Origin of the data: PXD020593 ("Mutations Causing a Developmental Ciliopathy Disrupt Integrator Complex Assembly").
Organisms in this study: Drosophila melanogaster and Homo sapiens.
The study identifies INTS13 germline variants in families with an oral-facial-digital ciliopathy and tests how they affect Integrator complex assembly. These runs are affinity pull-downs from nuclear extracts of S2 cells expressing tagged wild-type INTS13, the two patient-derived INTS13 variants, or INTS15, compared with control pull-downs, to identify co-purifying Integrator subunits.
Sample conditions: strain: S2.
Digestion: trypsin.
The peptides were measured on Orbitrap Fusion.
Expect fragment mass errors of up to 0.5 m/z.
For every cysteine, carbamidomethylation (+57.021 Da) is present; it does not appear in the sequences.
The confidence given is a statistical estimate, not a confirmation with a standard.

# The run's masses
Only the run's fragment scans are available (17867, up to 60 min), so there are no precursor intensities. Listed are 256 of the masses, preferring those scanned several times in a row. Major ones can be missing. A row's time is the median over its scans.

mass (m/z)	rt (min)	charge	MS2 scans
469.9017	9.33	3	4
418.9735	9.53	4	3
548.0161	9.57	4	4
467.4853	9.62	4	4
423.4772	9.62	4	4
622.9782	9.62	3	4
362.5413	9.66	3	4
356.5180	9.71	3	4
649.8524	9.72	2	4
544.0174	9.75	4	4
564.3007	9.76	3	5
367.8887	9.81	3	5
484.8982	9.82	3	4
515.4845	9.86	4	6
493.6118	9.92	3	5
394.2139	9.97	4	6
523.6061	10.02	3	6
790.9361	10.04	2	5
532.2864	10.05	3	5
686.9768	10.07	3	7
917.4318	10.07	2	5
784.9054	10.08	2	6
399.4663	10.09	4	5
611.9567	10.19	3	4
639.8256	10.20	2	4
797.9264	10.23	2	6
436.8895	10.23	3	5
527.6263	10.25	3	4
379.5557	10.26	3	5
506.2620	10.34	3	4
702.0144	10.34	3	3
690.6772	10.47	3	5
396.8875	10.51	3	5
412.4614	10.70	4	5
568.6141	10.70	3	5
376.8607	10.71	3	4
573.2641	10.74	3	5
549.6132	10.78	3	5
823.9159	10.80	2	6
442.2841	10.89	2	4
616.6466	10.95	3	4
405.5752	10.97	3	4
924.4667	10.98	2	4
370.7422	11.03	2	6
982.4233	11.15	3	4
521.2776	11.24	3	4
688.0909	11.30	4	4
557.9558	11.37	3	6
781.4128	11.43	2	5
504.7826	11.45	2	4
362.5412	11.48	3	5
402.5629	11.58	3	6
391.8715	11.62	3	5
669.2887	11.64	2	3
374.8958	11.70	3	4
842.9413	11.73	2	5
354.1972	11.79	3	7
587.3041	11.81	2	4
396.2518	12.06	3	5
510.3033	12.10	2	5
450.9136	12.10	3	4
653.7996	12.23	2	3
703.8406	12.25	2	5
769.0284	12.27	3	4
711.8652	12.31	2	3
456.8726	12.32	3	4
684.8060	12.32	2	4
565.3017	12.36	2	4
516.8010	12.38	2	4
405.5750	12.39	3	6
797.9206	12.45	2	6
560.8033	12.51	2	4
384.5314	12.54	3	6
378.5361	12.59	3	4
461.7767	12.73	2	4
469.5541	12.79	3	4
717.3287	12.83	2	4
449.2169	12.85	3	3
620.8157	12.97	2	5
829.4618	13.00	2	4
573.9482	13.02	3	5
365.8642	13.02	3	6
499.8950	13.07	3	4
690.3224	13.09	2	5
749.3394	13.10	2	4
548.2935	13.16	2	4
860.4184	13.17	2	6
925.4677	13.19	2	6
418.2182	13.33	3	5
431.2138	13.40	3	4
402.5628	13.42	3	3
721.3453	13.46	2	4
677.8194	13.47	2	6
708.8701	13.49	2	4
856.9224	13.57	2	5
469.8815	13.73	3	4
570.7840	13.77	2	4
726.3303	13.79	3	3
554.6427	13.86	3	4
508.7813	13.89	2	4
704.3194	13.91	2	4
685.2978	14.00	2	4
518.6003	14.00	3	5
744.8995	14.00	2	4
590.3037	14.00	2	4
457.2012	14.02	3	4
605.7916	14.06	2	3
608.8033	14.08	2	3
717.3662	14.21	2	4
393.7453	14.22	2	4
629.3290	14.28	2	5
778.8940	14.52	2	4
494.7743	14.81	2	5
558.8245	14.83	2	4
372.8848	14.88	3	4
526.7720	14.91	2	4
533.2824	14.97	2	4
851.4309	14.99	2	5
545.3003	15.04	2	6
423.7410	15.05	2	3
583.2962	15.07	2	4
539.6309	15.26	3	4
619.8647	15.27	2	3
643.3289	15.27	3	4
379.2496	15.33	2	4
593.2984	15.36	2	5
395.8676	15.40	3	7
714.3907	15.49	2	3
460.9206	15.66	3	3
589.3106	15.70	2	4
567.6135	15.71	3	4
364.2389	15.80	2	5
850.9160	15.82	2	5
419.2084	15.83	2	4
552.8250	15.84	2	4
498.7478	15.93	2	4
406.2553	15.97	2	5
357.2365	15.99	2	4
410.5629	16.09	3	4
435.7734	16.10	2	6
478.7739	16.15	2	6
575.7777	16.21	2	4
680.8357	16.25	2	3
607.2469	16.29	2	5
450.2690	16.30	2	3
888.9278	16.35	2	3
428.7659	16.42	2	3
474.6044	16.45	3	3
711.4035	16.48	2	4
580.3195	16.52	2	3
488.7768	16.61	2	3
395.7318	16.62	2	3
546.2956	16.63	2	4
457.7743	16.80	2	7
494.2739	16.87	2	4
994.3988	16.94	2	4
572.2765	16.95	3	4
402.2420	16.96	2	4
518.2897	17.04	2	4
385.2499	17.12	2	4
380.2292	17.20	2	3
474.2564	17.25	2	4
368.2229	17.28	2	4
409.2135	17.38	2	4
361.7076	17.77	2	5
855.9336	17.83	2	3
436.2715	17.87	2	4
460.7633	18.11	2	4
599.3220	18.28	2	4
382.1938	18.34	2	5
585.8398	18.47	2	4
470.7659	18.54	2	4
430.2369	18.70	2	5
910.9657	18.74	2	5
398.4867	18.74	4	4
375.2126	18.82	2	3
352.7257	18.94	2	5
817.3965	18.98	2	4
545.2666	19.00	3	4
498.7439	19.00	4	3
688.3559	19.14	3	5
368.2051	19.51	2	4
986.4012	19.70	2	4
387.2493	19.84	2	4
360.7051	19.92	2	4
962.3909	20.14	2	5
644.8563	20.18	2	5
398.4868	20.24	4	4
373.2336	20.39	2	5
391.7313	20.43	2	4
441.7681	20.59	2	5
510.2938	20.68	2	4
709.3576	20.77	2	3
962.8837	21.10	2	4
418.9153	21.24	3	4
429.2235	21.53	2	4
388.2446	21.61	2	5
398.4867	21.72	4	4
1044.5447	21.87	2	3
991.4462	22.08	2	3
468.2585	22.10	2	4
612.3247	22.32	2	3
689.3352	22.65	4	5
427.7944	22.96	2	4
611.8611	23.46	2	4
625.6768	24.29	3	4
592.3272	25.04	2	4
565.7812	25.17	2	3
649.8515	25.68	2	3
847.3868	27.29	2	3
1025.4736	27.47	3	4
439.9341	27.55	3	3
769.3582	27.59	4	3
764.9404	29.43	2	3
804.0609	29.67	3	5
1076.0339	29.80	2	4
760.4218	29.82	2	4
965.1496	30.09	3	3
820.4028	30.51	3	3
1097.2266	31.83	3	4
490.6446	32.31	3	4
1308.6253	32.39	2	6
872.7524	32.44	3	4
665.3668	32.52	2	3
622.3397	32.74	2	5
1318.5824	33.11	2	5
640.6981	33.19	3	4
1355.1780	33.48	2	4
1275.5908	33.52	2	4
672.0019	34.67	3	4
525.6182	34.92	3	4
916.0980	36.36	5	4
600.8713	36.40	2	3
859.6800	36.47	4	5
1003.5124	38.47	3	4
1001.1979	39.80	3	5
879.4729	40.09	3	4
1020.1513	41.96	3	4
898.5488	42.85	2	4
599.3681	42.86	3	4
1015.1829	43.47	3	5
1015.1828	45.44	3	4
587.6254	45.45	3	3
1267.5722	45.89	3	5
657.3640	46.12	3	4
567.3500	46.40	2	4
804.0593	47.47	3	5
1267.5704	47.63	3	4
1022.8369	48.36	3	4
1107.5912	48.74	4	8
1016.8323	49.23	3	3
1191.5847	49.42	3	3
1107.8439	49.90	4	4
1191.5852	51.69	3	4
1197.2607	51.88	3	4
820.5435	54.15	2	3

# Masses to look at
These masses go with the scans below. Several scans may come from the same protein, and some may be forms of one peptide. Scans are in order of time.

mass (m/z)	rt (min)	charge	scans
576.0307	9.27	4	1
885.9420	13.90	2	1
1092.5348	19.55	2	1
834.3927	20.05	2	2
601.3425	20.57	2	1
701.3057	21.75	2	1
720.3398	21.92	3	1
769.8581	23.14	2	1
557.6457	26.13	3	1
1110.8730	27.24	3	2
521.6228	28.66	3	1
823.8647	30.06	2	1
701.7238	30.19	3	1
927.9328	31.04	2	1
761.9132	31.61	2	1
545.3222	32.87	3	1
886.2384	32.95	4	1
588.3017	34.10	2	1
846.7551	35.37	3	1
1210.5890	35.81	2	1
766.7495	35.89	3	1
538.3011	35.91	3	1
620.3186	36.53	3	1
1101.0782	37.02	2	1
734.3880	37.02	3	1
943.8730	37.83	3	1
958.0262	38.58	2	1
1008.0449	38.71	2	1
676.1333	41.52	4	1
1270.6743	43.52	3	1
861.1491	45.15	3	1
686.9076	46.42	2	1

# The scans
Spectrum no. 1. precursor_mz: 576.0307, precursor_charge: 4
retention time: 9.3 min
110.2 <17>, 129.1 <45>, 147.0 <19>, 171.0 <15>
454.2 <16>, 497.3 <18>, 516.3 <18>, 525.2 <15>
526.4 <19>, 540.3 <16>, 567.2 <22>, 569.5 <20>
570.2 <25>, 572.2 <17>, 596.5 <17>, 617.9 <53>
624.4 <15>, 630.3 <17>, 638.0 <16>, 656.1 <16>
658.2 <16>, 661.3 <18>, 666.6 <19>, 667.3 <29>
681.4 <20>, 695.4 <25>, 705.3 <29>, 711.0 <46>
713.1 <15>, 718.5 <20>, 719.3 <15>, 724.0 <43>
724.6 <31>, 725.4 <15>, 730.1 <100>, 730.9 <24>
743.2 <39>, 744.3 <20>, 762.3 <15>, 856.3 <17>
Peak labels:
147.0,y1+ +K
454.2,y4+ +VAH
656.1,y6+ +SD
743.2,y7+ +S
856.3,y8+ +I
617.9,y12++
661.3,y13++ +S
711.0,y20+++
730.1,y21+++ +G
171.0,b2+ +LG
129.1,y1-H2O+
497.3,y9++ or b5-NH3+
569.5,y11++ or y5+
762.3,b7-NH3+ or y15++
110.2,H immonium
744.3,y7+ iso1
Plausible peptides: {"LGNQTHQNSSPSGHISSDVAHK": "99%"}
From: G/T mismatch-specific thymine DNA glycosylase (Tdg, Q9V4D8)

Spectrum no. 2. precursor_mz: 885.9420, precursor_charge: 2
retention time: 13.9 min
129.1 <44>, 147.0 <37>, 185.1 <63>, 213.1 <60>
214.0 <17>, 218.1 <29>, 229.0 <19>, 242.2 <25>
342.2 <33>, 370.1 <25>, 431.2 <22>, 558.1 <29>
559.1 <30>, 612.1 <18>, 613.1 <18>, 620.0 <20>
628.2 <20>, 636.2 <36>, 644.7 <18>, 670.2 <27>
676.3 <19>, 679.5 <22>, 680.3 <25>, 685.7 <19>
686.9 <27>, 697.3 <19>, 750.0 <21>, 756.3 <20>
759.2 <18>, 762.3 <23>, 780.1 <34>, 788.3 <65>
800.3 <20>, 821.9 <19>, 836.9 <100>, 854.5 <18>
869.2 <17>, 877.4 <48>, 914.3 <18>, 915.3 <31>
Peak labels:
147.0,y1+ +K
431.2,y3+ +HF
559.1,y4+ +Q
800.3,y6+ +LQ
914.3,y7+ +N
636.2,y10++ +NNE
780.1,y13++ +EAS
213.1,b2+ +IV
342.2,b3+ +E
129.1,y1-H2O+
670.2,y5-NH3+
185.1,a2+
Plausible peptides: {"IVEASNNENLQQHFK": "99%"}
From: Protein diaphanous (dia, P48608)

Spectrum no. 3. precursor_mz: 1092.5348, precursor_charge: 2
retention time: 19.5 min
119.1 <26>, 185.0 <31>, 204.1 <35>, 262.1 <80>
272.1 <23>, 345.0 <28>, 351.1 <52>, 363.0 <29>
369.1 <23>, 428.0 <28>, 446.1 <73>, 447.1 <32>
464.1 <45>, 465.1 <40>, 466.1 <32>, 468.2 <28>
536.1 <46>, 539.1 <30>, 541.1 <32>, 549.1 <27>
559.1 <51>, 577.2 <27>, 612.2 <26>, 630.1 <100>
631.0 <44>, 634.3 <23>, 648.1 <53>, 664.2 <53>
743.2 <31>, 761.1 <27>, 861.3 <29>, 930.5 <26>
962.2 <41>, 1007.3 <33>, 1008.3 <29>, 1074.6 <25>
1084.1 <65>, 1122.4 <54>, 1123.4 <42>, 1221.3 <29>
Peak labels:
204.1,y2+ +GK
351.1,y3+ +F
536.1,y5+ +AN
664.2,y6+ +K
1007.3,y9+ +NND
1122.4,y10+ +D
1221.3,y11+ +V
861.3,y16++
962.2,y18++ +TT
262.1,b2+ +TC
363.0,b3+ +T
464.1,b4+ +T
577.2,b5+ +L
648.1,b6+ +A
761.1,b7+ +L
345.0,b3-H2O+
446.1,b4-H2O+
559.1,b5-H2O+
630.1,b6-H2O+
743.2,b7-H2O+
549.1,a5+
631.0,b6-H2O+ iso1
1123.4,y10+ iso1
Plausible peptides: {"TCTTLALTTVDNNDKANFGK": "99%"}
From: Large ribosomal subunit protein eL8 (RpL7A, P46223)

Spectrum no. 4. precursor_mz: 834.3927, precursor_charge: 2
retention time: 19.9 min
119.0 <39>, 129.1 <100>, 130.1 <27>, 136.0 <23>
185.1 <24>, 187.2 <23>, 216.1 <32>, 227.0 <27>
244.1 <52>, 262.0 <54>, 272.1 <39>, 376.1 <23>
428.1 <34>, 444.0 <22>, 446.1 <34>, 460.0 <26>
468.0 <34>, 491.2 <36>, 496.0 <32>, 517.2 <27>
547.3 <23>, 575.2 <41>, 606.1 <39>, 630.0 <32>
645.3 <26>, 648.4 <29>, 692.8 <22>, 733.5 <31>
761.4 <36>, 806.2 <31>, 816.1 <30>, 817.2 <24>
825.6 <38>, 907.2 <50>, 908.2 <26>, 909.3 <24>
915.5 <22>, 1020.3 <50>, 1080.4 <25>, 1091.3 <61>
Peak labels:
376.1,y3+ +NDK
491.2,y4+ +N[Deamidated]
606.1,y5+ +D
806.2,y7+ +TV
907.2,y8+ +T
1020.3,y9+ +L
1091.3,y10+ +A
648.4,b6+
761.4,b7+ +L
446.1,b4-H2O+
244.1,b2-H2O+ or y2-H2O+
262.0,y2+ or b2+
825.6,prec-H2O++
908.2,y8+ iso1
Plausible peptides: {"TCTTLALTTVDN[Deamidated]NDK": "45%", "TCTTLALTTVDNN[Deamidated]DK": "45%"}
The fragments leave the site open.
From: Large ribosomal subunit protein eL8 (RpL7A, P46223)

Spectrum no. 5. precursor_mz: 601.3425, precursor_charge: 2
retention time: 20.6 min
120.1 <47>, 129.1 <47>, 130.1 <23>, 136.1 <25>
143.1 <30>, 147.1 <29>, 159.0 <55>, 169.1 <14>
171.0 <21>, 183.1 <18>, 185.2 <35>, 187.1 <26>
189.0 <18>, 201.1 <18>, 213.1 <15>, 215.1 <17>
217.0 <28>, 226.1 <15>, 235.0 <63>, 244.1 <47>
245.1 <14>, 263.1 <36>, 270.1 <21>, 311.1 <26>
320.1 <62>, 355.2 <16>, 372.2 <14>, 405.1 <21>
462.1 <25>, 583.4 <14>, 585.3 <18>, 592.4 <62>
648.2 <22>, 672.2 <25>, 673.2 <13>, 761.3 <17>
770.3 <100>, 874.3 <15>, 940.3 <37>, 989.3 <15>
Peak labels:
147.1,y1+ +K
648.2,y6+
761.3,y7+ +L
874.3,y8+ +L
129.1,y1-H2O+
201.1,y2-NH3+
183.1,b2-NH3+
311.1,b3-NH3+
592.4,prec-H2O++
Plausible peptides: {"QAQLLDITTAK": "90%"}
From: DNA polymerase zeta catalytic subunit (PolZ1, Q9GSR1)

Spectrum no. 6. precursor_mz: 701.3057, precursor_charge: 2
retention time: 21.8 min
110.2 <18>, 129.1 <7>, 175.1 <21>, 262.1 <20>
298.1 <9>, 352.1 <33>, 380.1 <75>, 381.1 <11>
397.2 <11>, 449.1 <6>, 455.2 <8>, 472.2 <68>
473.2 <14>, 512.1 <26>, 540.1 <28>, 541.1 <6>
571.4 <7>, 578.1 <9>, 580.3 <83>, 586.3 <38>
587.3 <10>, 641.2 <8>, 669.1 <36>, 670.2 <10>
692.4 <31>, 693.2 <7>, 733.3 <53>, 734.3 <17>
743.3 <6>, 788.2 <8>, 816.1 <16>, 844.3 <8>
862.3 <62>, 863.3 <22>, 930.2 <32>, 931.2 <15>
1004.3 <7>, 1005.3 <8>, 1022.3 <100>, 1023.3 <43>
Peak labels:
175.1,y1+ +R
262.1,y2+ +S
472.2,y4+ +PL
586.3,y5+ +N
733.3,y6+ +F
862.3,y7+ +E
1022.3,y8+ +C
580.3,y9++ +H
380.1,b3+ +[Gln->pyro-Glu]-QMH
540.1,b4+ +C
669.1,b5+ +E
816.1,b6+ +F
930.2,b7+ +N
455.2,y4-NH3+
844.3,y7-H2O+
1004.3,y8-H2O+
1005.3,y8-NH3+
352.1,a3+
512.1,a4+
641.2,a5+
788.2,a6+
692.4,prec-H2O++
110.2,H immonium
381.1,b3+ iso1
473.2,y4+ iso1
541.1,b4+ iso1
587.3,y5+ iso1
670.2,b5+ iso1
734.3,y6+ iso1
863.3,y7+ iso1
931.2,b7+ iso1
1023.3,y8+ iso1
Plausible peptides: {"[Gln->pyro-Glu]-QMHCEFNPLSR": "99%"}
From: GM01970p (Rrp46, Q95TW1)

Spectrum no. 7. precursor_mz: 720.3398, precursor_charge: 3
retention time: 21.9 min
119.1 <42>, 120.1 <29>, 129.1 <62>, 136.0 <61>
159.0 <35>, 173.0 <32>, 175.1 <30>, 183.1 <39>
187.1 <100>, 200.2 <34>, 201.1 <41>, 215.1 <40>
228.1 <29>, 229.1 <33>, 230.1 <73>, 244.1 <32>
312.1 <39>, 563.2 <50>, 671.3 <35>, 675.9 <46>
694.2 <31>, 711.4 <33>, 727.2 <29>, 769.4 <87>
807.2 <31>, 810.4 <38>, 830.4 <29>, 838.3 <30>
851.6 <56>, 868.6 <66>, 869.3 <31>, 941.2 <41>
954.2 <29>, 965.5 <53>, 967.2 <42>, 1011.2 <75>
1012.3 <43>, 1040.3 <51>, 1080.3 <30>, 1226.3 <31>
Peak labels:
244.1,y2+ +PK
563.2,y4+ +YR
838.3,y6+ +CN[Deamidated]
967.2,y7+ +E
1080.3,y8+ +L
694.2,y11++ +GSY
851.6,y14++ +SID
965.5,y16++ +NL
230.1,b2+ +TQ
136.0,Y immonium
Plausible peptides: {"TQNLSIDGSYLECN[Deamidated]YRPK": "98%"}
From: GM01970p (Rrp46, Q95TW1)

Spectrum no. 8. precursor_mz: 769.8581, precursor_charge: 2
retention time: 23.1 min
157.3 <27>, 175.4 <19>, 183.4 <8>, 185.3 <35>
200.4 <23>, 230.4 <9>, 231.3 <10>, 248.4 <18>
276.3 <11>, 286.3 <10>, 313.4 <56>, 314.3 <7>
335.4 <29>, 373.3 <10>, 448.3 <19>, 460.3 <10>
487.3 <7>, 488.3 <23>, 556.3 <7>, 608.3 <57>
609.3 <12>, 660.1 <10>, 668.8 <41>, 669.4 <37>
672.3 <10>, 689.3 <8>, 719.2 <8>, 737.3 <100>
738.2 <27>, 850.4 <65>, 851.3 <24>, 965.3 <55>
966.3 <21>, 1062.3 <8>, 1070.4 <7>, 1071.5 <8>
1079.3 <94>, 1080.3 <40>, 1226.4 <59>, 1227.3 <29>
Peak labels:
175.4,y1+ +R
335.4,y2+ +C
448.3,y3+ +L
608.3,y4+ +C
737.3,y5+ +E
850.4,y6+ +I
965.3,y7+ +D
1079.3,y8+ +N
1226.4,y9+ +F
185.3,b2+ +IA
313.4,b3+ +Q
460.3,b4+ +F
689.3,b6+ +ND
719.2,y5-H2O+
1062.3,y8-NH3+
556.3,b5-H2O+
672.3,b6-NH3+
157.3,a2+ or y1-H2O+
609.3,y4+ iso1
738.2,y5+ iso1
851.3,y6+ iso1
966.3,y7+ iso1
1080.3,y8+ iso1
1227.3,y9+ iso1
Plausible peptides: {"IAQFNDIECLCR": "99%"}
From: GM01970p (Rrp46, Q95TW1)

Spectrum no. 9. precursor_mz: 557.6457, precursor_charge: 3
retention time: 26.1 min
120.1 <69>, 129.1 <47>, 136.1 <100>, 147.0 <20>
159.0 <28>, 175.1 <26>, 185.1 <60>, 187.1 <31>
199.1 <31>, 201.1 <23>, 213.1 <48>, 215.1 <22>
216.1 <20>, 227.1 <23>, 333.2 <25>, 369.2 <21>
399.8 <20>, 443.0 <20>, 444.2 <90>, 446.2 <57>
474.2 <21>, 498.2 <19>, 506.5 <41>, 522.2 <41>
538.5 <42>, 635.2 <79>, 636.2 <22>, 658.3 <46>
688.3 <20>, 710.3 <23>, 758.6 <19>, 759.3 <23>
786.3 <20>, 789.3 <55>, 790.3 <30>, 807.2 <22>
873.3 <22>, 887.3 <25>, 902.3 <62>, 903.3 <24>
Peak labels:
175.1,y1+ +R
333.2,y3+ +TG
446.2,y4+ +L
658.3,y6+ +VL
786.3,y7+ +Q
873.3,y8+ +S
522.2,b5+
635.2,b6+ +L
399.8,b7++ +Y
443.0,b8++ +S
215.1,y2-NH3+
498.2,b9-H2O++
136.1,Y immonium
636.2,b6+ iso1
Plausible peptides: {"HELAALYSQVLLTGR": "99%"}
From: Anaphase-promoting complex subunit 5 (ida-RA, B5RJ81)

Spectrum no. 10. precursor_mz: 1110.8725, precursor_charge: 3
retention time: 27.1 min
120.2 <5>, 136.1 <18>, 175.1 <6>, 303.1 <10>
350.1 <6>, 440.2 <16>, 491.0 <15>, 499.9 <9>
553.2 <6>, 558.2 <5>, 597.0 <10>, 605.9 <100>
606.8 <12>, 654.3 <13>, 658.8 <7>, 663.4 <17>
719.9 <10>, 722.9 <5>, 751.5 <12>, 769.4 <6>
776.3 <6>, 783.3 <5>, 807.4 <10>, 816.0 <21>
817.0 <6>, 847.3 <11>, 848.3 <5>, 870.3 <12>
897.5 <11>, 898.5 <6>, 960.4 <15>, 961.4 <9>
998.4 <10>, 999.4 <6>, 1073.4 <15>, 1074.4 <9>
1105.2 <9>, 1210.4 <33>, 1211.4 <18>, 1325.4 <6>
Peak labels:
175.1,y1+ +R
303.1,y2+ +Q
440.2,y3+ +H
553.2,y4+ +L
654.3,y5+ +T
783.3,y6+ +E
870.3,y7+ +S
998.4,y8+ +Q
499.9,y8++
1210.4,y10+ +PD
605.9,y10++
1325.4,y11+ +D
663.4,y11++
719.9,y12++ +L
769.4,y13++ +V
776.3,b7+
847.3,b8+ +A
960.4,b9+ +I
1073.4,b10+ +I
658.8,b12++ +NE
722.9,b13++ +Q
751.5,b14++ +G
816.0,b15++ +E
897.5,b16++ +Y
1105.2,prec-H2O+++
120.2,F immonium
848.3,b8+ iso1
961.4,b9+ iso1
999.4,y8+ iso1
1074.4,b10+ iso1
1211.4,y10+ iso1
Plausible peptides: {"YSFAAVHAIINEQGEYVLDPDQSETLHQR": "99%"}
From: GM01970p (Rrp46, Q95TW1)

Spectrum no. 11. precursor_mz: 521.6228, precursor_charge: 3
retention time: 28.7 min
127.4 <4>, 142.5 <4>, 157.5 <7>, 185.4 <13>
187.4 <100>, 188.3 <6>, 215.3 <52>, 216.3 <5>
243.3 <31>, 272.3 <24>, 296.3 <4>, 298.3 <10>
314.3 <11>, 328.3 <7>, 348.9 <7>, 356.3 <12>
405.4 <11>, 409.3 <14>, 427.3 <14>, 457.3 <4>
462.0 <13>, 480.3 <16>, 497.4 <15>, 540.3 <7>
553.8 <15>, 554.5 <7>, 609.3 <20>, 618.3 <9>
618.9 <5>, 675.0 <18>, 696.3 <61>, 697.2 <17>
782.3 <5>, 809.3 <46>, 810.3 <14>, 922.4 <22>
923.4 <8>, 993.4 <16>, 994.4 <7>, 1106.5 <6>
Peak labels:
272.3,y2+ +PR
409.3,y3+ +H
480.3,y4+ +A
609.3,y5+ +E
696.3,y6+ +S
348.9,y6++
809.3,y7+ +L
405.4,y7++
922.4,y8+ +L
462.0,y8++
993.4,y9+ +A
497.4,y9++
1106.5,y10+ +L
553.8,y10++
618.3,y11++ +E
675.0,y12++ +L
215.3,b2+ +DV
328.3,b3+ +L
457.3,b4+ +E
187.4,a2+
697.2,y6+ iso1
810.3,y7+ iso1
923.4,y8+ iso1
994.4,y9+ iso1
Plausible peptides: {"DVLELALLSEAHPR": "99%"}
From: GM01970p (Rrp46, Q95TW1)

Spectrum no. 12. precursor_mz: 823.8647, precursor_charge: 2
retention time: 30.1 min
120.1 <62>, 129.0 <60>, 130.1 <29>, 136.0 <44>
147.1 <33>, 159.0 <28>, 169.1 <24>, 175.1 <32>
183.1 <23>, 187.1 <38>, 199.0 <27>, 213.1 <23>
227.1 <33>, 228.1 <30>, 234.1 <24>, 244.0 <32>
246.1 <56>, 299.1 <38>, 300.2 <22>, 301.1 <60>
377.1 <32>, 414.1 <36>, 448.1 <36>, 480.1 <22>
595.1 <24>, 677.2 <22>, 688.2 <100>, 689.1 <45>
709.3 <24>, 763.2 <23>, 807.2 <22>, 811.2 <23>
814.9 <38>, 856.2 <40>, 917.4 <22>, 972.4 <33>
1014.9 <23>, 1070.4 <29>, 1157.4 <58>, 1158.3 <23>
Peak labels:
147.1,y1+ +K
480.1,y4+ +DSM
595.1,y5+ +D
709.3,y6+ +N
856.2,y7+ +F
1070.4,y9+ +TL
1157.4,y10+ +S
246.1,b3+ +GMG
377.1,b4+ +M
129.0,y1-H2O+
763.2,a8+
814.9,prec-H2O++
120.1,F immonium
1158.3,y10+ iso1
Plausible peptides: {"GMGMISTLFNDDSMK": "99%"}
From: Amidophosphoribosyltransferase (Prat, Q27601)

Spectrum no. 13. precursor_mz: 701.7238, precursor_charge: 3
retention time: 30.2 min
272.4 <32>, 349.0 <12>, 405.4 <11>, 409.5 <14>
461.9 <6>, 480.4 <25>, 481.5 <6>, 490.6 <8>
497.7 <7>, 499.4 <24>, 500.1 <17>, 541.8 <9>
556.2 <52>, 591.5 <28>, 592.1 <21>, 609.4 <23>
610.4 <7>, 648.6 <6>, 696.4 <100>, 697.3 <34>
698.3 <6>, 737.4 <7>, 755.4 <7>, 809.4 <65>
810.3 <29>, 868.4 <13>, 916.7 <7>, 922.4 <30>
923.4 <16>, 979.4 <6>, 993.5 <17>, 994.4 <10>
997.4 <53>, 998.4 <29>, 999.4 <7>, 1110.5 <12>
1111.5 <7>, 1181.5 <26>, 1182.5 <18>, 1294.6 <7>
Relative to scan 11, this peptide measures about 540.30 Da heavier. Shared peaks include scan 11's y6+, y6++, y7+, y7++, y8+, y8++, y9+ and y9++. Moved by the same mass: scan 11's b2+ to 755.4 (b7+ here), b3+ to 868.4 (b8+ here), b4+ to 997.4 (b9+ here).
Peak labels:
272.4,y2+ +PR
409.5,y3+ +H
480.4,y4+ +A
609.4,y5+ +E
696.4,y6+ +S
349.0,y6++
809.4,y7+ +L
405.4,y7++
922.4,y8+ +L
461.9,y8++
993.5,y9+ +A
497.7,y9++
755.4,b7+
868.4,b8+ +L
997.4,b9+ +E
499.4,b9++
1110.5,b10+ +L
556.2,b10++
1181.5,b11+ +A
591.5,b11++
1294.6,b12+ +L
592.1,y5-NH3+
737.4,b7-H2O+
481.5,y4+ iso1
610.4,y5+ iso1
697.3,y6+ iso1
810.3,y7+ iso1
923.4,y8+ iso1
994.4,y9+ iso1
998.4,b9+ iso1
1111.5,b10+ iso1
1182.5,b11+ iso1
Plausible peptides: {"EAAIRDVLELALLSEAHPR": "99%"}
From: GM01970p (Rrp46, Q95TW1)

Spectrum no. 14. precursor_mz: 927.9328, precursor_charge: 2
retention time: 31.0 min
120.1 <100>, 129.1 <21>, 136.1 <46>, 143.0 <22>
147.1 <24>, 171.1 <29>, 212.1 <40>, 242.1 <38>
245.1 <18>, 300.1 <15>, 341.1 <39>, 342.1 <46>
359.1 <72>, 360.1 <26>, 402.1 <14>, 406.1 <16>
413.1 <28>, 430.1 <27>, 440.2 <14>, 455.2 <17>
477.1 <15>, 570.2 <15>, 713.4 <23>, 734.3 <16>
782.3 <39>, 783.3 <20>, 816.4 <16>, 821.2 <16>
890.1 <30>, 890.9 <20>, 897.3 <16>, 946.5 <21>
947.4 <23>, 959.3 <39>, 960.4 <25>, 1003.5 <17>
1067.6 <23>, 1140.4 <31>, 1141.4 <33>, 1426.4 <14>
Peak labels:
147.1,y1+ +K
570.2,y4+ +YIF
782.3,y6+ +PD
1140.4,y9+ +NED
171.1,b2+ +GI
242.1,b3+ +A
129.1,y1-H2O+
440.2,y7-H2O++
143.0,a2+
120.1,F immonium
136.1,Y immonium
783.3,y6+ iso1
Plausible peptides: {"GIAYYFNEDPDYIFK": "99%"}
From: IP13529p (anon-21Cb, Q9VPM7)

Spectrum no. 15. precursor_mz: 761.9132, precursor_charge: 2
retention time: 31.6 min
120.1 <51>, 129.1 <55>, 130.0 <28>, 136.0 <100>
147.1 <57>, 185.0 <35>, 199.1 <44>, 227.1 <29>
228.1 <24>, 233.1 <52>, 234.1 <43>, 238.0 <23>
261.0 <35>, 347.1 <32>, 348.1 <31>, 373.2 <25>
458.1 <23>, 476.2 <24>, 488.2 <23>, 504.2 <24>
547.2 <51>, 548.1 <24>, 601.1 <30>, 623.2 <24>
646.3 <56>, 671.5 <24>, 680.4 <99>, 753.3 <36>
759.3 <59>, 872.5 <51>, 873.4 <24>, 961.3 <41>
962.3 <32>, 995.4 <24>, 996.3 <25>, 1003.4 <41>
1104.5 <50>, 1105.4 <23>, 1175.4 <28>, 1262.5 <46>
Peak labels:
147.1,y1+ +K
347.1,y3+ +LS
476.2,y4+ +E
547.2,y5+ +A
646.3,y6+ +V
759.3,y7+ +L
872.5,y8+ +L
1003.4,y9+ +M
1104.5,y10+ +T
1175.4,y11+ +A
1262.5,y12+ +S
680.4,y13++ +P
261.0,b2+ +YP
129.1,y1-H2O+
458.1,y4-H2O+
671.5,y13-H2O++
233.1,a2+
623.2,a6+
548.1,y5+ iso1
873.4,y8+ iso1
1105.4,y10+ iso1
Plausible peptides: {"YPSATMLLVAELSK": "99%"}
From: LD33178p (CG12258, Q9VF83)

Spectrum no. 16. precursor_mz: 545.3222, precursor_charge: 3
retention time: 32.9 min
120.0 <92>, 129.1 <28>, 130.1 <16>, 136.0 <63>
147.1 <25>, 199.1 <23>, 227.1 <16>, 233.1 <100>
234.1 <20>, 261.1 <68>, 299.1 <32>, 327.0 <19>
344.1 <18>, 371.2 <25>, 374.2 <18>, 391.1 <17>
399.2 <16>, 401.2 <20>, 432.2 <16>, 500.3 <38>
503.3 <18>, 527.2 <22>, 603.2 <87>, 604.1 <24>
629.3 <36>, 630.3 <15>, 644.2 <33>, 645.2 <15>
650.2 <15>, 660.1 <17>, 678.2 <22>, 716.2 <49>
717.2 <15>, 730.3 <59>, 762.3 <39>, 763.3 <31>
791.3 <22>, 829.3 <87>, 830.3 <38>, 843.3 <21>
Peak labels:
401.2,y3+ +LLR
500.3,y4+ +V
629.3,y5+ +E
730.3,y6+ +T
843.3,y7+ +L
678.2,b6+
791.3,b7+ +I
503.3,b9++ +LT
660.1,b6-H2O+
650.2,a6+
136.0,Y immonium
630.3,y5+ iso1
Plausible peptides: {"KIDYGTILTEVLLR": "99%"}
From: LD33178p (CG12258, Q9VF83)

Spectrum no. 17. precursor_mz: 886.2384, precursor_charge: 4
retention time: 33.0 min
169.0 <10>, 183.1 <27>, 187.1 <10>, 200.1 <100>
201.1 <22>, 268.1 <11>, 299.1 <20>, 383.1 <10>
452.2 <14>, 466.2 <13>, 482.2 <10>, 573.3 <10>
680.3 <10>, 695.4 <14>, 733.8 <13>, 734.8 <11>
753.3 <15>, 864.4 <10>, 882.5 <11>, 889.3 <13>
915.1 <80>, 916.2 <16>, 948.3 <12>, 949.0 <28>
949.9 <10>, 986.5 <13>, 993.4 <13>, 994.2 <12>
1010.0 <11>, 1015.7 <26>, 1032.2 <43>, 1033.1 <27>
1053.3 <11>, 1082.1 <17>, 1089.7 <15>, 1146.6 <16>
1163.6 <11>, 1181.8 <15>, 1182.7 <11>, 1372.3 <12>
Peak labels:
889.3,y8+
733.8,y13++
1032.2,y18++
1089.7,y19++ +D
1181.8,y21++ +AL
882.5,y24+++ +AVL
915.1,y25+++ +P
986.5,y27+++ +LT
1082.1,y30+++ +SLS
200.1,b2+ +AQ
299.1,b3+ +V
183.1,b2-NH3+
482.2,b5-NH3+
1163.6,b12-NH3+
Plausible peptides: {"AQVSLSLTPAVLALDPEEKIPTEHILDVSQVTK": "90%"}
From: General transcription factor IIF subunit 2 (TfIIFbeta, P41900)

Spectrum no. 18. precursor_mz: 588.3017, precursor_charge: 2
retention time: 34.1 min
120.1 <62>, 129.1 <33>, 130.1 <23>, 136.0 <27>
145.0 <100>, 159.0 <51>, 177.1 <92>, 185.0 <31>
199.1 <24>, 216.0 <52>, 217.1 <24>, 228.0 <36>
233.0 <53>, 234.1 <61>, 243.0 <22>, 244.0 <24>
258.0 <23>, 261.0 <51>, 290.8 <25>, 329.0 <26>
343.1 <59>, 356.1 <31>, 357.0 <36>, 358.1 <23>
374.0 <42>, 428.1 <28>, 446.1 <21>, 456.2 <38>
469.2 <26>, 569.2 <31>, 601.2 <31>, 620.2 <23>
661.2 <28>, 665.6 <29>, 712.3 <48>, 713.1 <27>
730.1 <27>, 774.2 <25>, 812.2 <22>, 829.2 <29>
Peak labels:
177.1,y2+ +SA
234.1,y3+ +G
446.1,y5+ +VL
261.0,b2+ +EM
374.0,b3+ +I
601.2,b5+ +LN
730.1,b6+ +E
829.2,b7+ +V
329.0,y4-H2O+
428.1,y5-H2O+
243.0,b2-H2O+
356.1,b3-H2O+
469.2,b4-H2O+
712.3,b6-H2O+
812.2,b7-NH3+
233.0,a2+
713.1,b6-H2O+ iso1
Plausible peptides: {"EMILNEVLGSA": "99%"}
From: Protein diaphanous (dia, P48608)

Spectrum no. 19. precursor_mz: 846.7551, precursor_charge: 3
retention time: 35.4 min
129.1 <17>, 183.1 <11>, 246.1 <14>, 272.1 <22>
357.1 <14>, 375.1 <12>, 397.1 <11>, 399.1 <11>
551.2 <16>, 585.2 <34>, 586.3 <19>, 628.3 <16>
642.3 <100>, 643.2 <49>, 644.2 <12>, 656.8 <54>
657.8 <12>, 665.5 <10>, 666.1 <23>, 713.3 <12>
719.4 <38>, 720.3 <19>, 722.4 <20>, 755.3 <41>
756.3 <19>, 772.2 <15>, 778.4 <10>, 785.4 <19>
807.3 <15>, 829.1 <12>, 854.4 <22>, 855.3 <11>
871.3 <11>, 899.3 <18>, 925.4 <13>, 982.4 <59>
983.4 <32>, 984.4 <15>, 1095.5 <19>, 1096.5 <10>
Peak labels:
246.1,y2+ +VK
375.1,y3+ +E
585.2,y5+ +PI
642.3,y6+ +G
755.3,y7+ +L
854.4,y8+ +V
925.4,y9+ +A
982.4,y10+ +G
1095.5,y11+ +I
719.4,y15++
666.1,b6+
829.1,b7+ +Y
551.2,b10++ +SQG
722.4,b14++
807.3,b16++ +IG
357.1,y3-H2O+
628.3,b12-H2O++
656.8,b13-H2O++
713.3,b14-H2O++
643.2,y6+ iso1
756.3,y7+ iso1
983.4,y10+ iso1
1096.5,y11+ iso1
Plausible peptides: {"CDGSVM[Oxidation]YSQGATGLIGAVLGPIEVK": "99%"}
From: GM01970p (Rrp46, Q95TW1)

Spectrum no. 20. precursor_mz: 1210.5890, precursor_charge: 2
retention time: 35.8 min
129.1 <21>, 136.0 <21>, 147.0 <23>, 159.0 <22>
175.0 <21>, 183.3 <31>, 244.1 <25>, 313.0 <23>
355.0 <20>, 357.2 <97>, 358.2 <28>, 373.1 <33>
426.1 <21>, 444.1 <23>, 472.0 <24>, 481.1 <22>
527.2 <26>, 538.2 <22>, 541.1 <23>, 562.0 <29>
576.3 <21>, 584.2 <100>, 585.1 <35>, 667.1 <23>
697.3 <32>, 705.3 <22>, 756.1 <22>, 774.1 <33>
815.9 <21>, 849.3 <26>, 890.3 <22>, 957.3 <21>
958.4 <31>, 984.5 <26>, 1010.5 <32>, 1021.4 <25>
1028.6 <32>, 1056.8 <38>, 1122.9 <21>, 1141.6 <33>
Peak labels:
147.0,y1+ +K
357.2,y3+ +PL
527.2,y5+ +GL
584.2,y6+ +G
697.3,y7+ +I
1028.6,y10+ +AM[Oxidation]L
1141.6,y11+ +L
373.1,b4+
444.1,b5+ +A
774.1,b8+ +CAV
129.1,y1-H2O+
1010.5,y10-H2O+
355.0,b4-H2O+
426.1,b5-H2O+
756.1,b8-H2O+
358.2,y3+ iso1
585.1,y6+ iso1
Plausible peptides: {"GSIDACAVNCACLAM[Oxidation]LIGGLPLK": "99%"}
From: GM01970p (Rrp46, Q95TW1)

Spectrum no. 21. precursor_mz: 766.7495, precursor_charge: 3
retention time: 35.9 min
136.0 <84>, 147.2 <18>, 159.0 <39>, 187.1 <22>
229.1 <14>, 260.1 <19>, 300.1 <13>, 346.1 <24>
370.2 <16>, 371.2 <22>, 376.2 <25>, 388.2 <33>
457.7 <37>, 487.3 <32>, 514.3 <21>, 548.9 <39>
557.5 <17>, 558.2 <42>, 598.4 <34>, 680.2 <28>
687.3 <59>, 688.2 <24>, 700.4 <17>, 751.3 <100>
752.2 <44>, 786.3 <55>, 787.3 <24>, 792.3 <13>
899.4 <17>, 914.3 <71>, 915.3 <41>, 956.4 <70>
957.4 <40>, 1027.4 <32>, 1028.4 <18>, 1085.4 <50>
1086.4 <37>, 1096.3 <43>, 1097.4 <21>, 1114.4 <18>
Peak labels:
260.1,y2+ +LK
388.2,y3+ +Q
487.3,y4+ +V
558.2,y5+ +A
687.3,y6+ +E
786.3,y7+ +V
899.4,y8+ +L
956.4,y9+ +G
1085.4,y10+ +E
680.2,b7+
751.3,b8+ +A
376.2,b8++
914.3,b9+ +Y
457.7,b9++
1027.4,b10+ +L
514.3,b10++
1114.4,b11+ +S
557.5,b11++
700.4,b14++ +VEG
370.2,y3-H2O+
371.2,y3-NH3+
548.9,b11-H2O++
598.4,b12-H2O++
136.0,Y immonium
688.2,y6+ iso1
752.2,b8+ iso1
787.3,y7+ iso1
915.3,b9+ iso1
957.4,y9+ iso1
1028.4,b10+ iso1
1086.4,y10+ iso1
Plausible peptides: {"HVGADSLAYLSVEGLVEAVQLK": "99%"}
From: Amidophosphoribosyltransferase (Prat, Q27601)

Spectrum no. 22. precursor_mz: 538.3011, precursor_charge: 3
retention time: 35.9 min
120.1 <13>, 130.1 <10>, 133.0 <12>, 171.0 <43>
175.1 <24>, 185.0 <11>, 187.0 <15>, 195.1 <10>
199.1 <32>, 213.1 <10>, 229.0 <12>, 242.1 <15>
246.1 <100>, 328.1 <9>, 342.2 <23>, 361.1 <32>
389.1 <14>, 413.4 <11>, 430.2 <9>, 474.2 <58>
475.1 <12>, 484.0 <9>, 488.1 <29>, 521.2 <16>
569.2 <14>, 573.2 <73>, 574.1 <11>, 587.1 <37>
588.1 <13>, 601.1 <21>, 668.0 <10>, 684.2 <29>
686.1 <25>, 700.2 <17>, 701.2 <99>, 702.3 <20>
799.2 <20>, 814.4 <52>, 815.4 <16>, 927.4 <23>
Peak labels:
175.1,y1+ +R
246.1,y2+ +A
361.1,y3+ +D
474.2,y4+ +L
573.2,y5+ +V
701.2,y6+ +Q
814.4,y7+ +L
927.4,y8+ +L
199.1,b2+ +VV
587.1,b6+
686.1,b7+ +V
799.2,b8+ +L
521.2,b10++ +LQ
229.0,y2-NH3+
569.2,b6-H2O+
171.0,a2+
684.2,b13++ or y6-NH3+
475.1,y4+ iso1
574.1,y5+ iso1
588.1,b6+ iso1
702.3,y6+ iso1
815.4,y7+ iso1
Plausible peptides: {"VVDASDVLLQVLDAR": "99%"}
From: Nucleolar GTP-binding protein 2 (Ns2, Q7JXU4)

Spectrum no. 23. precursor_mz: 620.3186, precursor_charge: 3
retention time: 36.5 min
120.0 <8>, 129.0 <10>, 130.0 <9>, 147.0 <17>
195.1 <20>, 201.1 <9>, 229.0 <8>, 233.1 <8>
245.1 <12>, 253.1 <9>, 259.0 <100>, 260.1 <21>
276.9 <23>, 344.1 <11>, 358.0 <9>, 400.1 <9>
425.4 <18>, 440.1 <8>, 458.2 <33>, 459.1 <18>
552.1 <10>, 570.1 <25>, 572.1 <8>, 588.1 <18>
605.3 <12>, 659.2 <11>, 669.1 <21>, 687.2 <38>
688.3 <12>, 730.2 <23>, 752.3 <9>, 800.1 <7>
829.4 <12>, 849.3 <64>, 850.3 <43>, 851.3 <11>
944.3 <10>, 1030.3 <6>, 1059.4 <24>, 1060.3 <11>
Peak labels:
147.0,y1+ +K
260.1,y2+ +L
829.4,y7+
944.3,y8+ +D
1059.4,y9+ +D
253.1,b2+ +HD
400.1,b3+ +F
588.1,b5+ +ST
344.1,b6++ +V
458.2,b8++ +LD
1030.3,b9+ +D
129.0,y1-H2O+
570.1,b5-H2O+
669.1,b6-H2O+
659.2,a6+
687.2,b6+ or b12++
730.2,y6+ or y13++
120.0,F immonium
1060.3,y9+ iso1
Plausible peptides: {"HDFSTVLDDVDELLLK": "99%"}
From: DNA polymerase zeta catalytic subunit (PolZ1, Q9GSR1)

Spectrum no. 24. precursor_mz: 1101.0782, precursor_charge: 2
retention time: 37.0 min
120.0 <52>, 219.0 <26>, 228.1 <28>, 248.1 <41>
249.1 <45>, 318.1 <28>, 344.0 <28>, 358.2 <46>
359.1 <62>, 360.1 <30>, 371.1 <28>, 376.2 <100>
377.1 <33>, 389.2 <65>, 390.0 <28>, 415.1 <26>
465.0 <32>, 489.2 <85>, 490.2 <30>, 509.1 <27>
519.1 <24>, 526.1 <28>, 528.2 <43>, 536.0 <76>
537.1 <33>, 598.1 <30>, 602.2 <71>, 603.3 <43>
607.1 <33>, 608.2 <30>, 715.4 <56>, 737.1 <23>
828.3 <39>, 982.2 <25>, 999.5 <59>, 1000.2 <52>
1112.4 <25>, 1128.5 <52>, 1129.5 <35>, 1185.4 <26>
Peak labels:
248.1,y2+ +TK
376.2,y3+ +Q
489.2,y4+ +I
602.2,y5+ +L
715.4,y6+ +L
828.3,y7+ +L
999.5,y9+ +GN
1128.5,y10+ +E
389.2,b4-H2O+
607.1,b6-H2O+
1185.4,b11-NH3+
526.1,a5+
120.0,F immonium
377.1,y3+ iso1
490.2,y4+ iso1
1129.5,y10+ iso1
Plausible peptides: {"ASFTFAFDSVEGNLLLIQTK": "90%"}
From: GM01970p (Rrp46, Q95TW1)

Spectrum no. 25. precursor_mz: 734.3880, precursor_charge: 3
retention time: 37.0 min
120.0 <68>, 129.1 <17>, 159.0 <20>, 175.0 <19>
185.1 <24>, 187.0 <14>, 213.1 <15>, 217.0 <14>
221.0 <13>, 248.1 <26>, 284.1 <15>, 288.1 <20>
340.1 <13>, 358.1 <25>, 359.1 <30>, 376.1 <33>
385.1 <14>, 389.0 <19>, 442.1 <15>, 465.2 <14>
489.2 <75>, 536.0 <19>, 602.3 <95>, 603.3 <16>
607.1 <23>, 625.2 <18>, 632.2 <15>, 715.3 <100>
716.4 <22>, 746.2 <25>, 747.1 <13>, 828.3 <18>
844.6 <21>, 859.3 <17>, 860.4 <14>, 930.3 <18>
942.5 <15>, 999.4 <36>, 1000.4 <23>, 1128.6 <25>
The same neutral mass as scan 24, in a different charge state and at about the same time. The peaks in common include scan 24's y2+, y3+, y4+, y5+, y9+ and y10+.
Peak labels:
248.1,y2+ +TK
376.1,y3+ +Q
489.2,y4+ +I
602.3,y5+ +L
942.5,y8+ +NLL
999.4,y9+ +G
1128.6,y10+ +E
159.0,b2+ +AS
625.2,b6+
359.1,y3-NH3+
288.1,b3-H2O+
389.0,b4-H2O+
607.1,b6-H2O+
859.3,a8+
358.1,y3-H2O+ or y6++
715.3,y6+ or y13++
120.0,F immonium
603.3,y5+ iso1
1000.4,y9+ iso1
Plausible peptides: {"ASFTFAFDSVEGNLLLIQTK": "99%"}
From: GM01970p (Rrp46, Q95TW1)

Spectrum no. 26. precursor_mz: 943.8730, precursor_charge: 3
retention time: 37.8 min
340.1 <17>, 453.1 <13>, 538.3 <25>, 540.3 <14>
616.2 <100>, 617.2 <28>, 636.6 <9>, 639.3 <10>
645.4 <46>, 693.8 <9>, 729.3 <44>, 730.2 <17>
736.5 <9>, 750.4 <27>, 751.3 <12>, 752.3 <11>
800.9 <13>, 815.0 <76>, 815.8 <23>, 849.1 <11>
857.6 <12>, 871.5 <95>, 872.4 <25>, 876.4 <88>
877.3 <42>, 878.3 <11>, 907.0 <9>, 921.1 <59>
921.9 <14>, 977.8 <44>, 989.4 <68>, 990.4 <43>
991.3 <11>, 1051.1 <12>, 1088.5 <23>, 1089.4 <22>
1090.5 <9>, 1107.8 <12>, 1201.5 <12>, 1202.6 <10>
Peak labels:
616.2,y5+
729.3,y6+ +L
876.4,y7+ +F
989.4,y8+ +L
1088.5,y9+ +V
1201.5,y10+ +L
540.3,b5+
639.3,b6+ +V
538.3,b10++
645.4,b12++ +VD
693.8,b13++ +P
750.4,b14++ +L
815.0,b15++ +E
871.5,b16++ +L
921.1,b17++ +V
977.8,b18++ +L
1051.1,b19++ +F
1107.8,b20++ +L
617.2,y5+ iso1
730.2,y6+ iso1
877.3,y7+ iso1
990.4,y8+ iso1
1202.6,y10+ iso1
Plausible peptides: {"KAQLVVIAHDVDPLELVLFLPALCR": "99%"}
From: Large ribosomal subunit protein eL8 (RpL7A, P46223)

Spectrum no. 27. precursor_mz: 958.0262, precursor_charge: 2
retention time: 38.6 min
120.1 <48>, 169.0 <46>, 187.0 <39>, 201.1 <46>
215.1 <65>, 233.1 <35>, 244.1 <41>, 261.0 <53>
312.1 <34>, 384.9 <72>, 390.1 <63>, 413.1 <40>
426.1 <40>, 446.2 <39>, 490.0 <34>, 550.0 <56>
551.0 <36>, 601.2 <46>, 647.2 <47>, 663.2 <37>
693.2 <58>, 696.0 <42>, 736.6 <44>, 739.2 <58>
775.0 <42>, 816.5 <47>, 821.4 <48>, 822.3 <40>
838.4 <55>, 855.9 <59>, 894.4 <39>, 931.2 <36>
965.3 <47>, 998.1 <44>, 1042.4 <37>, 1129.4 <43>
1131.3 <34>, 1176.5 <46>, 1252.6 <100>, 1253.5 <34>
Peak labels:
1042.4,y9+
1252.6,y11+ +PL
550.0,b4+
663.2,b5+ +L
215.1,a2+
120.1,F immonium
1253.5,y11+ iso1
Plausible peptides: {"EICFLPLQVLLVSNNR": "90%"}
From: Leucine-rich repeat and calponin homology domain-containing protein (Lrch, Q960C5)

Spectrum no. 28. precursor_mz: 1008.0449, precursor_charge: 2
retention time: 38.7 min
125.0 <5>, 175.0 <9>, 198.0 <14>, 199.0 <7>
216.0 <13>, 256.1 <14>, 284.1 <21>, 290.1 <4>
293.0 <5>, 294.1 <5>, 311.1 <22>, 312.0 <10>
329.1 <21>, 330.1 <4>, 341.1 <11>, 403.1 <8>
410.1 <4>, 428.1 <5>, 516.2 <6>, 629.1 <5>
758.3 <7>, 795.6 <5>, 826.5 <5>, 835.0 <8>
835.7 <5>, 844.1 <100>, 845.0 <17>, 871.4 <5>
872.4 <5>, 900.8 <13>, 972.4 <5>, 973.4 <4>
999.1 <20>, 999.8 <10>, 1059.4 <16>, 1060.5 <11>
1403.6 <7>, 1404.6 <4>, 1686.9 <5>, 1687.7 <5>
Peak labels:
175.0,y1+ +R
290.1,y2+ +D
403.1,y3+ +L
516.2,y4+ +L
758.3,y6+ +EL
871.4,y7+ +L
972.4,y8+ +T
1059.4,y9+ +S
1403.6,y13+
795.6,y14++ +W
1686.9,y15+ +P
844.1,y15++
900.8,y16++ +I
216.0,b2+ +QS
329.1,b3+ +I
835.0,y15-H2O++
198.0,b2-H2O+
311.1,b3-H2O+
999.1,prec-H2O++
999.8,prec-NH3++
1060.5,y9+ iso1
1404.6,y13+ iso1
1687.7,y15+ iso1
Plausible peptides: {"QSIPWGSSLSTLELLLDR": "99%"}
From: Cleavage and polyadenylation specificity factor 73 (Cpsf73, Q9VE51)

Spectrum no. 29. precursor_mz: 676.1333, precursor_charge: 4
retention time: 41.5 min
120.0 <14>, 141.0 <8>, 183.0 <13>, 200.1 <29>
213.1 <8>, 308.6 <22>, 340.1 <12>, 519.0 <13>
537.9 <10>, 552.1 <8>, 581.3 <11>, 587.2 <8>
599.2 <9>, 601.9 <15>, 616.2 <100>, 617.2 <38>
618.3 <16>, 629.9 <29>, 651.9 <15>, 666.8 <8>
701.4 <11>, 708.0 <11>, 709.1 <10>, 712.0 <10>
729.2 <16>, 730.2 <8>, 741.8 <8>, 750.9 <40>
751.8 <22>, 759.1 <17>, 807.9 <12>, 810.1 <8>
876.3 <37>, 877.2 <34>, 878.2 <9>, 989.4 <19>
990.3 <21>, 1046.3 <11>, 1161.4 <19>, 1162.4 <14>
Against scan 26, the neutral mass is about 128.09 Da lighter. Recurring here: that scan's y5+, y6+, y7+ and y8+. Shifted by that mass, divided by the ion's charge: that scan's b12++ to 581.3 (b11++ here), b13++ to 629.9 (b12++ here), b15++ to 750.9 (b14++ here).
Peak labels:
519.0,y4+
616.2,y5+ +P
308.6,y5++
729.2,y6+ +L
876.3,y7+ +F
989.4,y8+ +L
200.1,b2+ +AQ
1046.3,b10+
1161.4,b11+ +D
581.3,b11++
629.9,b12++ +P
750.9,b14++ +LE
599.2,y5-NH3+
183.0,b2-NH3+
741.8,b14-H2O++
120.0,F immonium
617.2,y5+ iso1
730.2,y6+ iso1
1162.4,b11+ iso1
Plausible peptides: {"AQLVVIAHDVDPLELVLFLPALCR": "99%"}
From: Large ribosomal subunit protein eL8 (RpL7A, P46223)

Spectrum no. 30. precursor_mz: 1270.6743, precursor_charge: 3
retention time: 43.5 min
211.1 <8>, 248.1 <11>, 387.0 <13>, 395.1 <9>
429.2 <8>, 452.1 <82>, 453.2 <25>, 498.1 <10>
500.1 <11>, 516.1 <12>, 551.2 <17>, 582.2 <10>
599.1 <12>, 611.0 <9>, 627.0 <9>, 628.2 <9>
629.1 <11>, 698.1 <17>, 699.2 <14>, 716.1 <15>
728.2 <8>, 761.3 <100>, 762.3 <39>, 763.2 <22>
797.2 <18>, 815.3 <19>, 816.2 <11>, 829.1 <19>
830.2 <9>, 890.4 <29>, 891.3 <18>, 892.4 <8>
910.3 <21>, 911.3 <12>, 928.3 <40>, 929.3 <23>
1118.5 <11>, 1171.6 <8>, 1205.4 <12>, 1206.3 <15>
Peak labels:
248.1,y2+ +TK
395.1,y3+ +F
452.1,y4+ +G
551.2,y5+ +V
761.3,y7+ +PL
890.4,y8+ +E
1118.5,y10+ +DL
1205.4,y11+ +S
387.0,b4+
500.1,b5+ +L
629.1,b6+ +E
829.1,b8+ +EA
928.3,b9+ +V
910.3,b9-H2O+
453.2,y4+ iso1
762.3,y7+ iso1
830.2,b8+ iso1
891.3,y8+ iso1
911.3,b9-H2O+ iso1
929.3,b9+ iso1
Plausible peptides: {"ISEGLEEAVPNLGSIILTGNNLQELSDLEPLVGFTK": "90%"}
From: Probable U2 small nuclear ribonucleoprotein A' (U2A, Q9V4Q8)

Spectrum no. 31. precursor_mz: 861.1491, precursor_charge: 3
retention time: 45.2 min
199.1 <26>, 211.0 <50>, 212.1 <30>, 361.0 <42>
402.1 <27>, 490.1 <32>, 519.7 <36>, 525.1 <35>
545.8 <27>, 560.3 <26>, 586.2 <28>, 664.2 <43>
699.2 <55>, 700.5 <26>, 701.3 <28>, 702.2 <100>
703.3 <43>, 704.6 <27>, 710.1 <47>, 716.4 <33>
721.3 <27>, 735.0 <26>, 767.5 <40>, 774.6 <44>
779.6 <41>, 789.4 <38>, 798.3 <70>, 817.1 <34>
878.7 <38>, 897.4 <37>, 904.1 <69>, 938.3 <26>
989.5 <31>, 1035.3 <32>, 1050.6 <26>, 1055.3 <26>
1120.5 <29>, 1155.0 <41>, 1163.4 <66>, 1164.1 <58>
Peak labels:
361.0,y3+ +SVR
490.1,y4+ +E
702.2,y6+ +PD
817.1,y7+ +D
904.1,y8+ +S
1035.3,y9+ +M
1163.4,y11+ +GA
199.1,b2+ +VV
897.4,b8+
710.1,b13++
989.5,b19++
1155.0,b22++ +DES
701.3,b13-H2O++ or b13-NH3++
703.3,y6+ iso1
Plausible peptides: {"VVPYIVLLVVPLLGAMSDPDESVR": "90%"}
From: 89B helicase (Hel89B, Q71V44)

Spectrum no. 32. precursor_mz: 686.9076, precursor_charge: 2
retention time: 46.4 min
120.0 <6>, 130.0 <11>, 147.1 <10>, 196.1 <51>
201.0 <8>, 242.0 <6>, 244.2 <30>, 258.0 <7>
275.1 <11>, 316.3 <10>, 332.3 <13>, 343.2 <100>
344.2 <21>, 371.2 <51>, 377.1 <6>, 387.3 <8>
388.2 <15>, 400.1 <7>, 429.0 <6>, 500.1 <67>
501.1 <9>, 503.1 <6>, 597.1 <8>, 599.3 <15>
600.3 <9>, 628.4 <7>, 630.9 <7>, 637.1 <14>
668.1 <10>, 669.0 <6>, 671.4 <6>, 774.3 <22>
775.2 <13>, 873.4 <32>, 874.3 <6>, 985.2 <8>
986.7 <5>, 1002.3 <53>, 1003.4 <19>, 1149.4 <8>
Peak labels:
387.3,y3+ +IVR
873.4,y7+
500.1,b4+
628.4,b5+ +K
388.2,b6++ +F
371.2,a3+
120.0,F immonium
874.3,y7+ iso1
Plausible peptides: {"EIRTKFPNIVR": "45%"}
From: RE43153p (Dmel\CG3097, Q9W478), if the peptide is right

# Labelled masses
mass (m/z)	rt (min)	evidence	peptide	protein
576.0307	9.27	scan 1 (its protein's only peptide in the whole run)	LGNQTHQNSSPSGHISSDVAHK	Tdg (rests on one peptide)
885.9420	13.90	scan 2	IVEASNNENLQQHFK	dia
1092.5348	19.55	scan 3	TCTTLALTTVDNNDKANFGK	RpL7A
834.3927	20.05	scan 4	TCTTLALTTVDN[Deamidated]NDK (site uncertain)	RpL7A
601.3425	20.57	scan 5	QAQLLDITTAK	PolZ1
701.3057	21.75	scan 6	[Gln->pyro-Glu]-QMHCEFNPLSR	Rrp46
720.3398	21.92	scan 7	TQNLSIDGSYLECN[Deamidated]YRPK	Rrp46
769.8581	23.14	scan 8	IAQFNDIECLCR	Rrp46
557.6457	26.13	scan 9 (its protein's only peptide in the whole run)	HELAALYSQVLLTGR	ida-RA (rests on one peptide)
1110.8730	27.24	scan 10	YSFAAVHAIINEQGEYVLDPDQSETLHQR	Rrp46
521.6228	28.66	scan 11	DVLELALLSEAHPR	Rrp46
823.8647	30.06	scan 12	GMGMISTLFNDDSMK	Prat
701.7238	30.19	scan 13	EAAIRDVLELALLSEAHPR	Rrp46
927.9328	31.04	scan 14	GIAYYFNEDPDYIFK	anon-21Cb
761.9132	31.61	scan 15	YPSATMLLVAELSK	LD33178p (Q9VF83)
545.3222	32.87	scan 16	KIDYGTILTEVLLR	LD33178p (Q9VF83)
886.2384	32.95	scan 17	AQVSLSLTPAVLALDPEEKIPTEHILDVSQVTK	TfIIFbeta
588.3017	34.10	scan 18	EMILNEVLGSA	dia
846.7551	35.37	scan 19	CDGSVM[Oxidation]YSQGATGLIGAVLGPIEVK	Rrp46
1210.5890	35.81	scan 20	GSIDACAVNCACLAM[Oxidation]LIGGLPLK	Rrp46
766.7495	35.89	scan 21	HVGADSLAYLSVEGLVEAVQLK	Prat
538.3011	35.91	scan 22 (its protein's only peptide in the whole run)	VVDASDVLLQVLDAR	Ns2 (rests on one peptide)
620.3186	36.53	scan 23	HDFSTVLDDVDELLLK	PolZ1
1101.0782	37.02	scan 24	ASFTFAFDSVEGNLLLIQTK	Rrp46
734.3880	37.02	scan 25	ASFTFAFDSVEGNLLLIQTK	Rrp46
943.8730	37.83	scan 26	KAQLVVIAHDVDPLELVLFLPALCR	RpL7A
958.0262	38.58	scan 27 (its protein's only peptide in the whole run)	EICFLPLQVLLVSNNR	Lrch (rests on one peptide)
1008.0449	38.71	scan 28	QSIPWGSSLSTLELLLDR	Cpsf73
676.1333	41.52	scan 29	AQLVVIAHDVDPLELVLFLPALCR	RpL7A
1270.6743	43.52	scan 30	ISEGLEEAVPNLGSIILTGNNLQELSDLEPLVGFTK	U2A
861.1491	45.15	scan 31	VVPYIVLLVVPLLGAMSDPDESVR	Hel89B
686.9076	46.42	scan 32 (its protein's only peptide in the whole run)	EIRTKFPNIVR (only a guess)	RE43153p (Q9W478), if the peptide is right (rests on one peptide)

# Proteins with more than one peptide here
- Scans 2 and 18: 2 peptides of Protein diaphanous (dia, P48608). These scans cover residues 331-345 and 1081-1091 of its 1091 residues.
- Scans 3, 4, 26 and 29: 4 peptides of Large ribosomal subunit protein eL8 (RpL7A, P46223). These scans cover residues 156-180 and 203-222 of its 271 residues.
- Scans 5 and 23: 2 peptides of DNA polymerase zeta catalytic subunit (PolZ1, Q9GSR1). These scans cover residues 211-221 and 507-522 of its 2130 residues.
- Scans 6, 7, 8, 10, 11, 13, 19, 20, 24 and 25: 9 peptides of GM01970p (Rrp46, Q95TW1). These scans cover residues 16-69, 81-99, 113-184 and 189-200 of its 233 residues.
- Scans 12 and 21: 2 peptides of Amidophosphoribosyltransferase (Prat, Q27601). These scans cover residues 108-122 and 492-513 of its 546 residues.
- Scans 15 and 16: 2 peptides of LD33178p (CG12258, Q9VF83). These scans cover residues 83-96 and 391-404 of its 439 residues.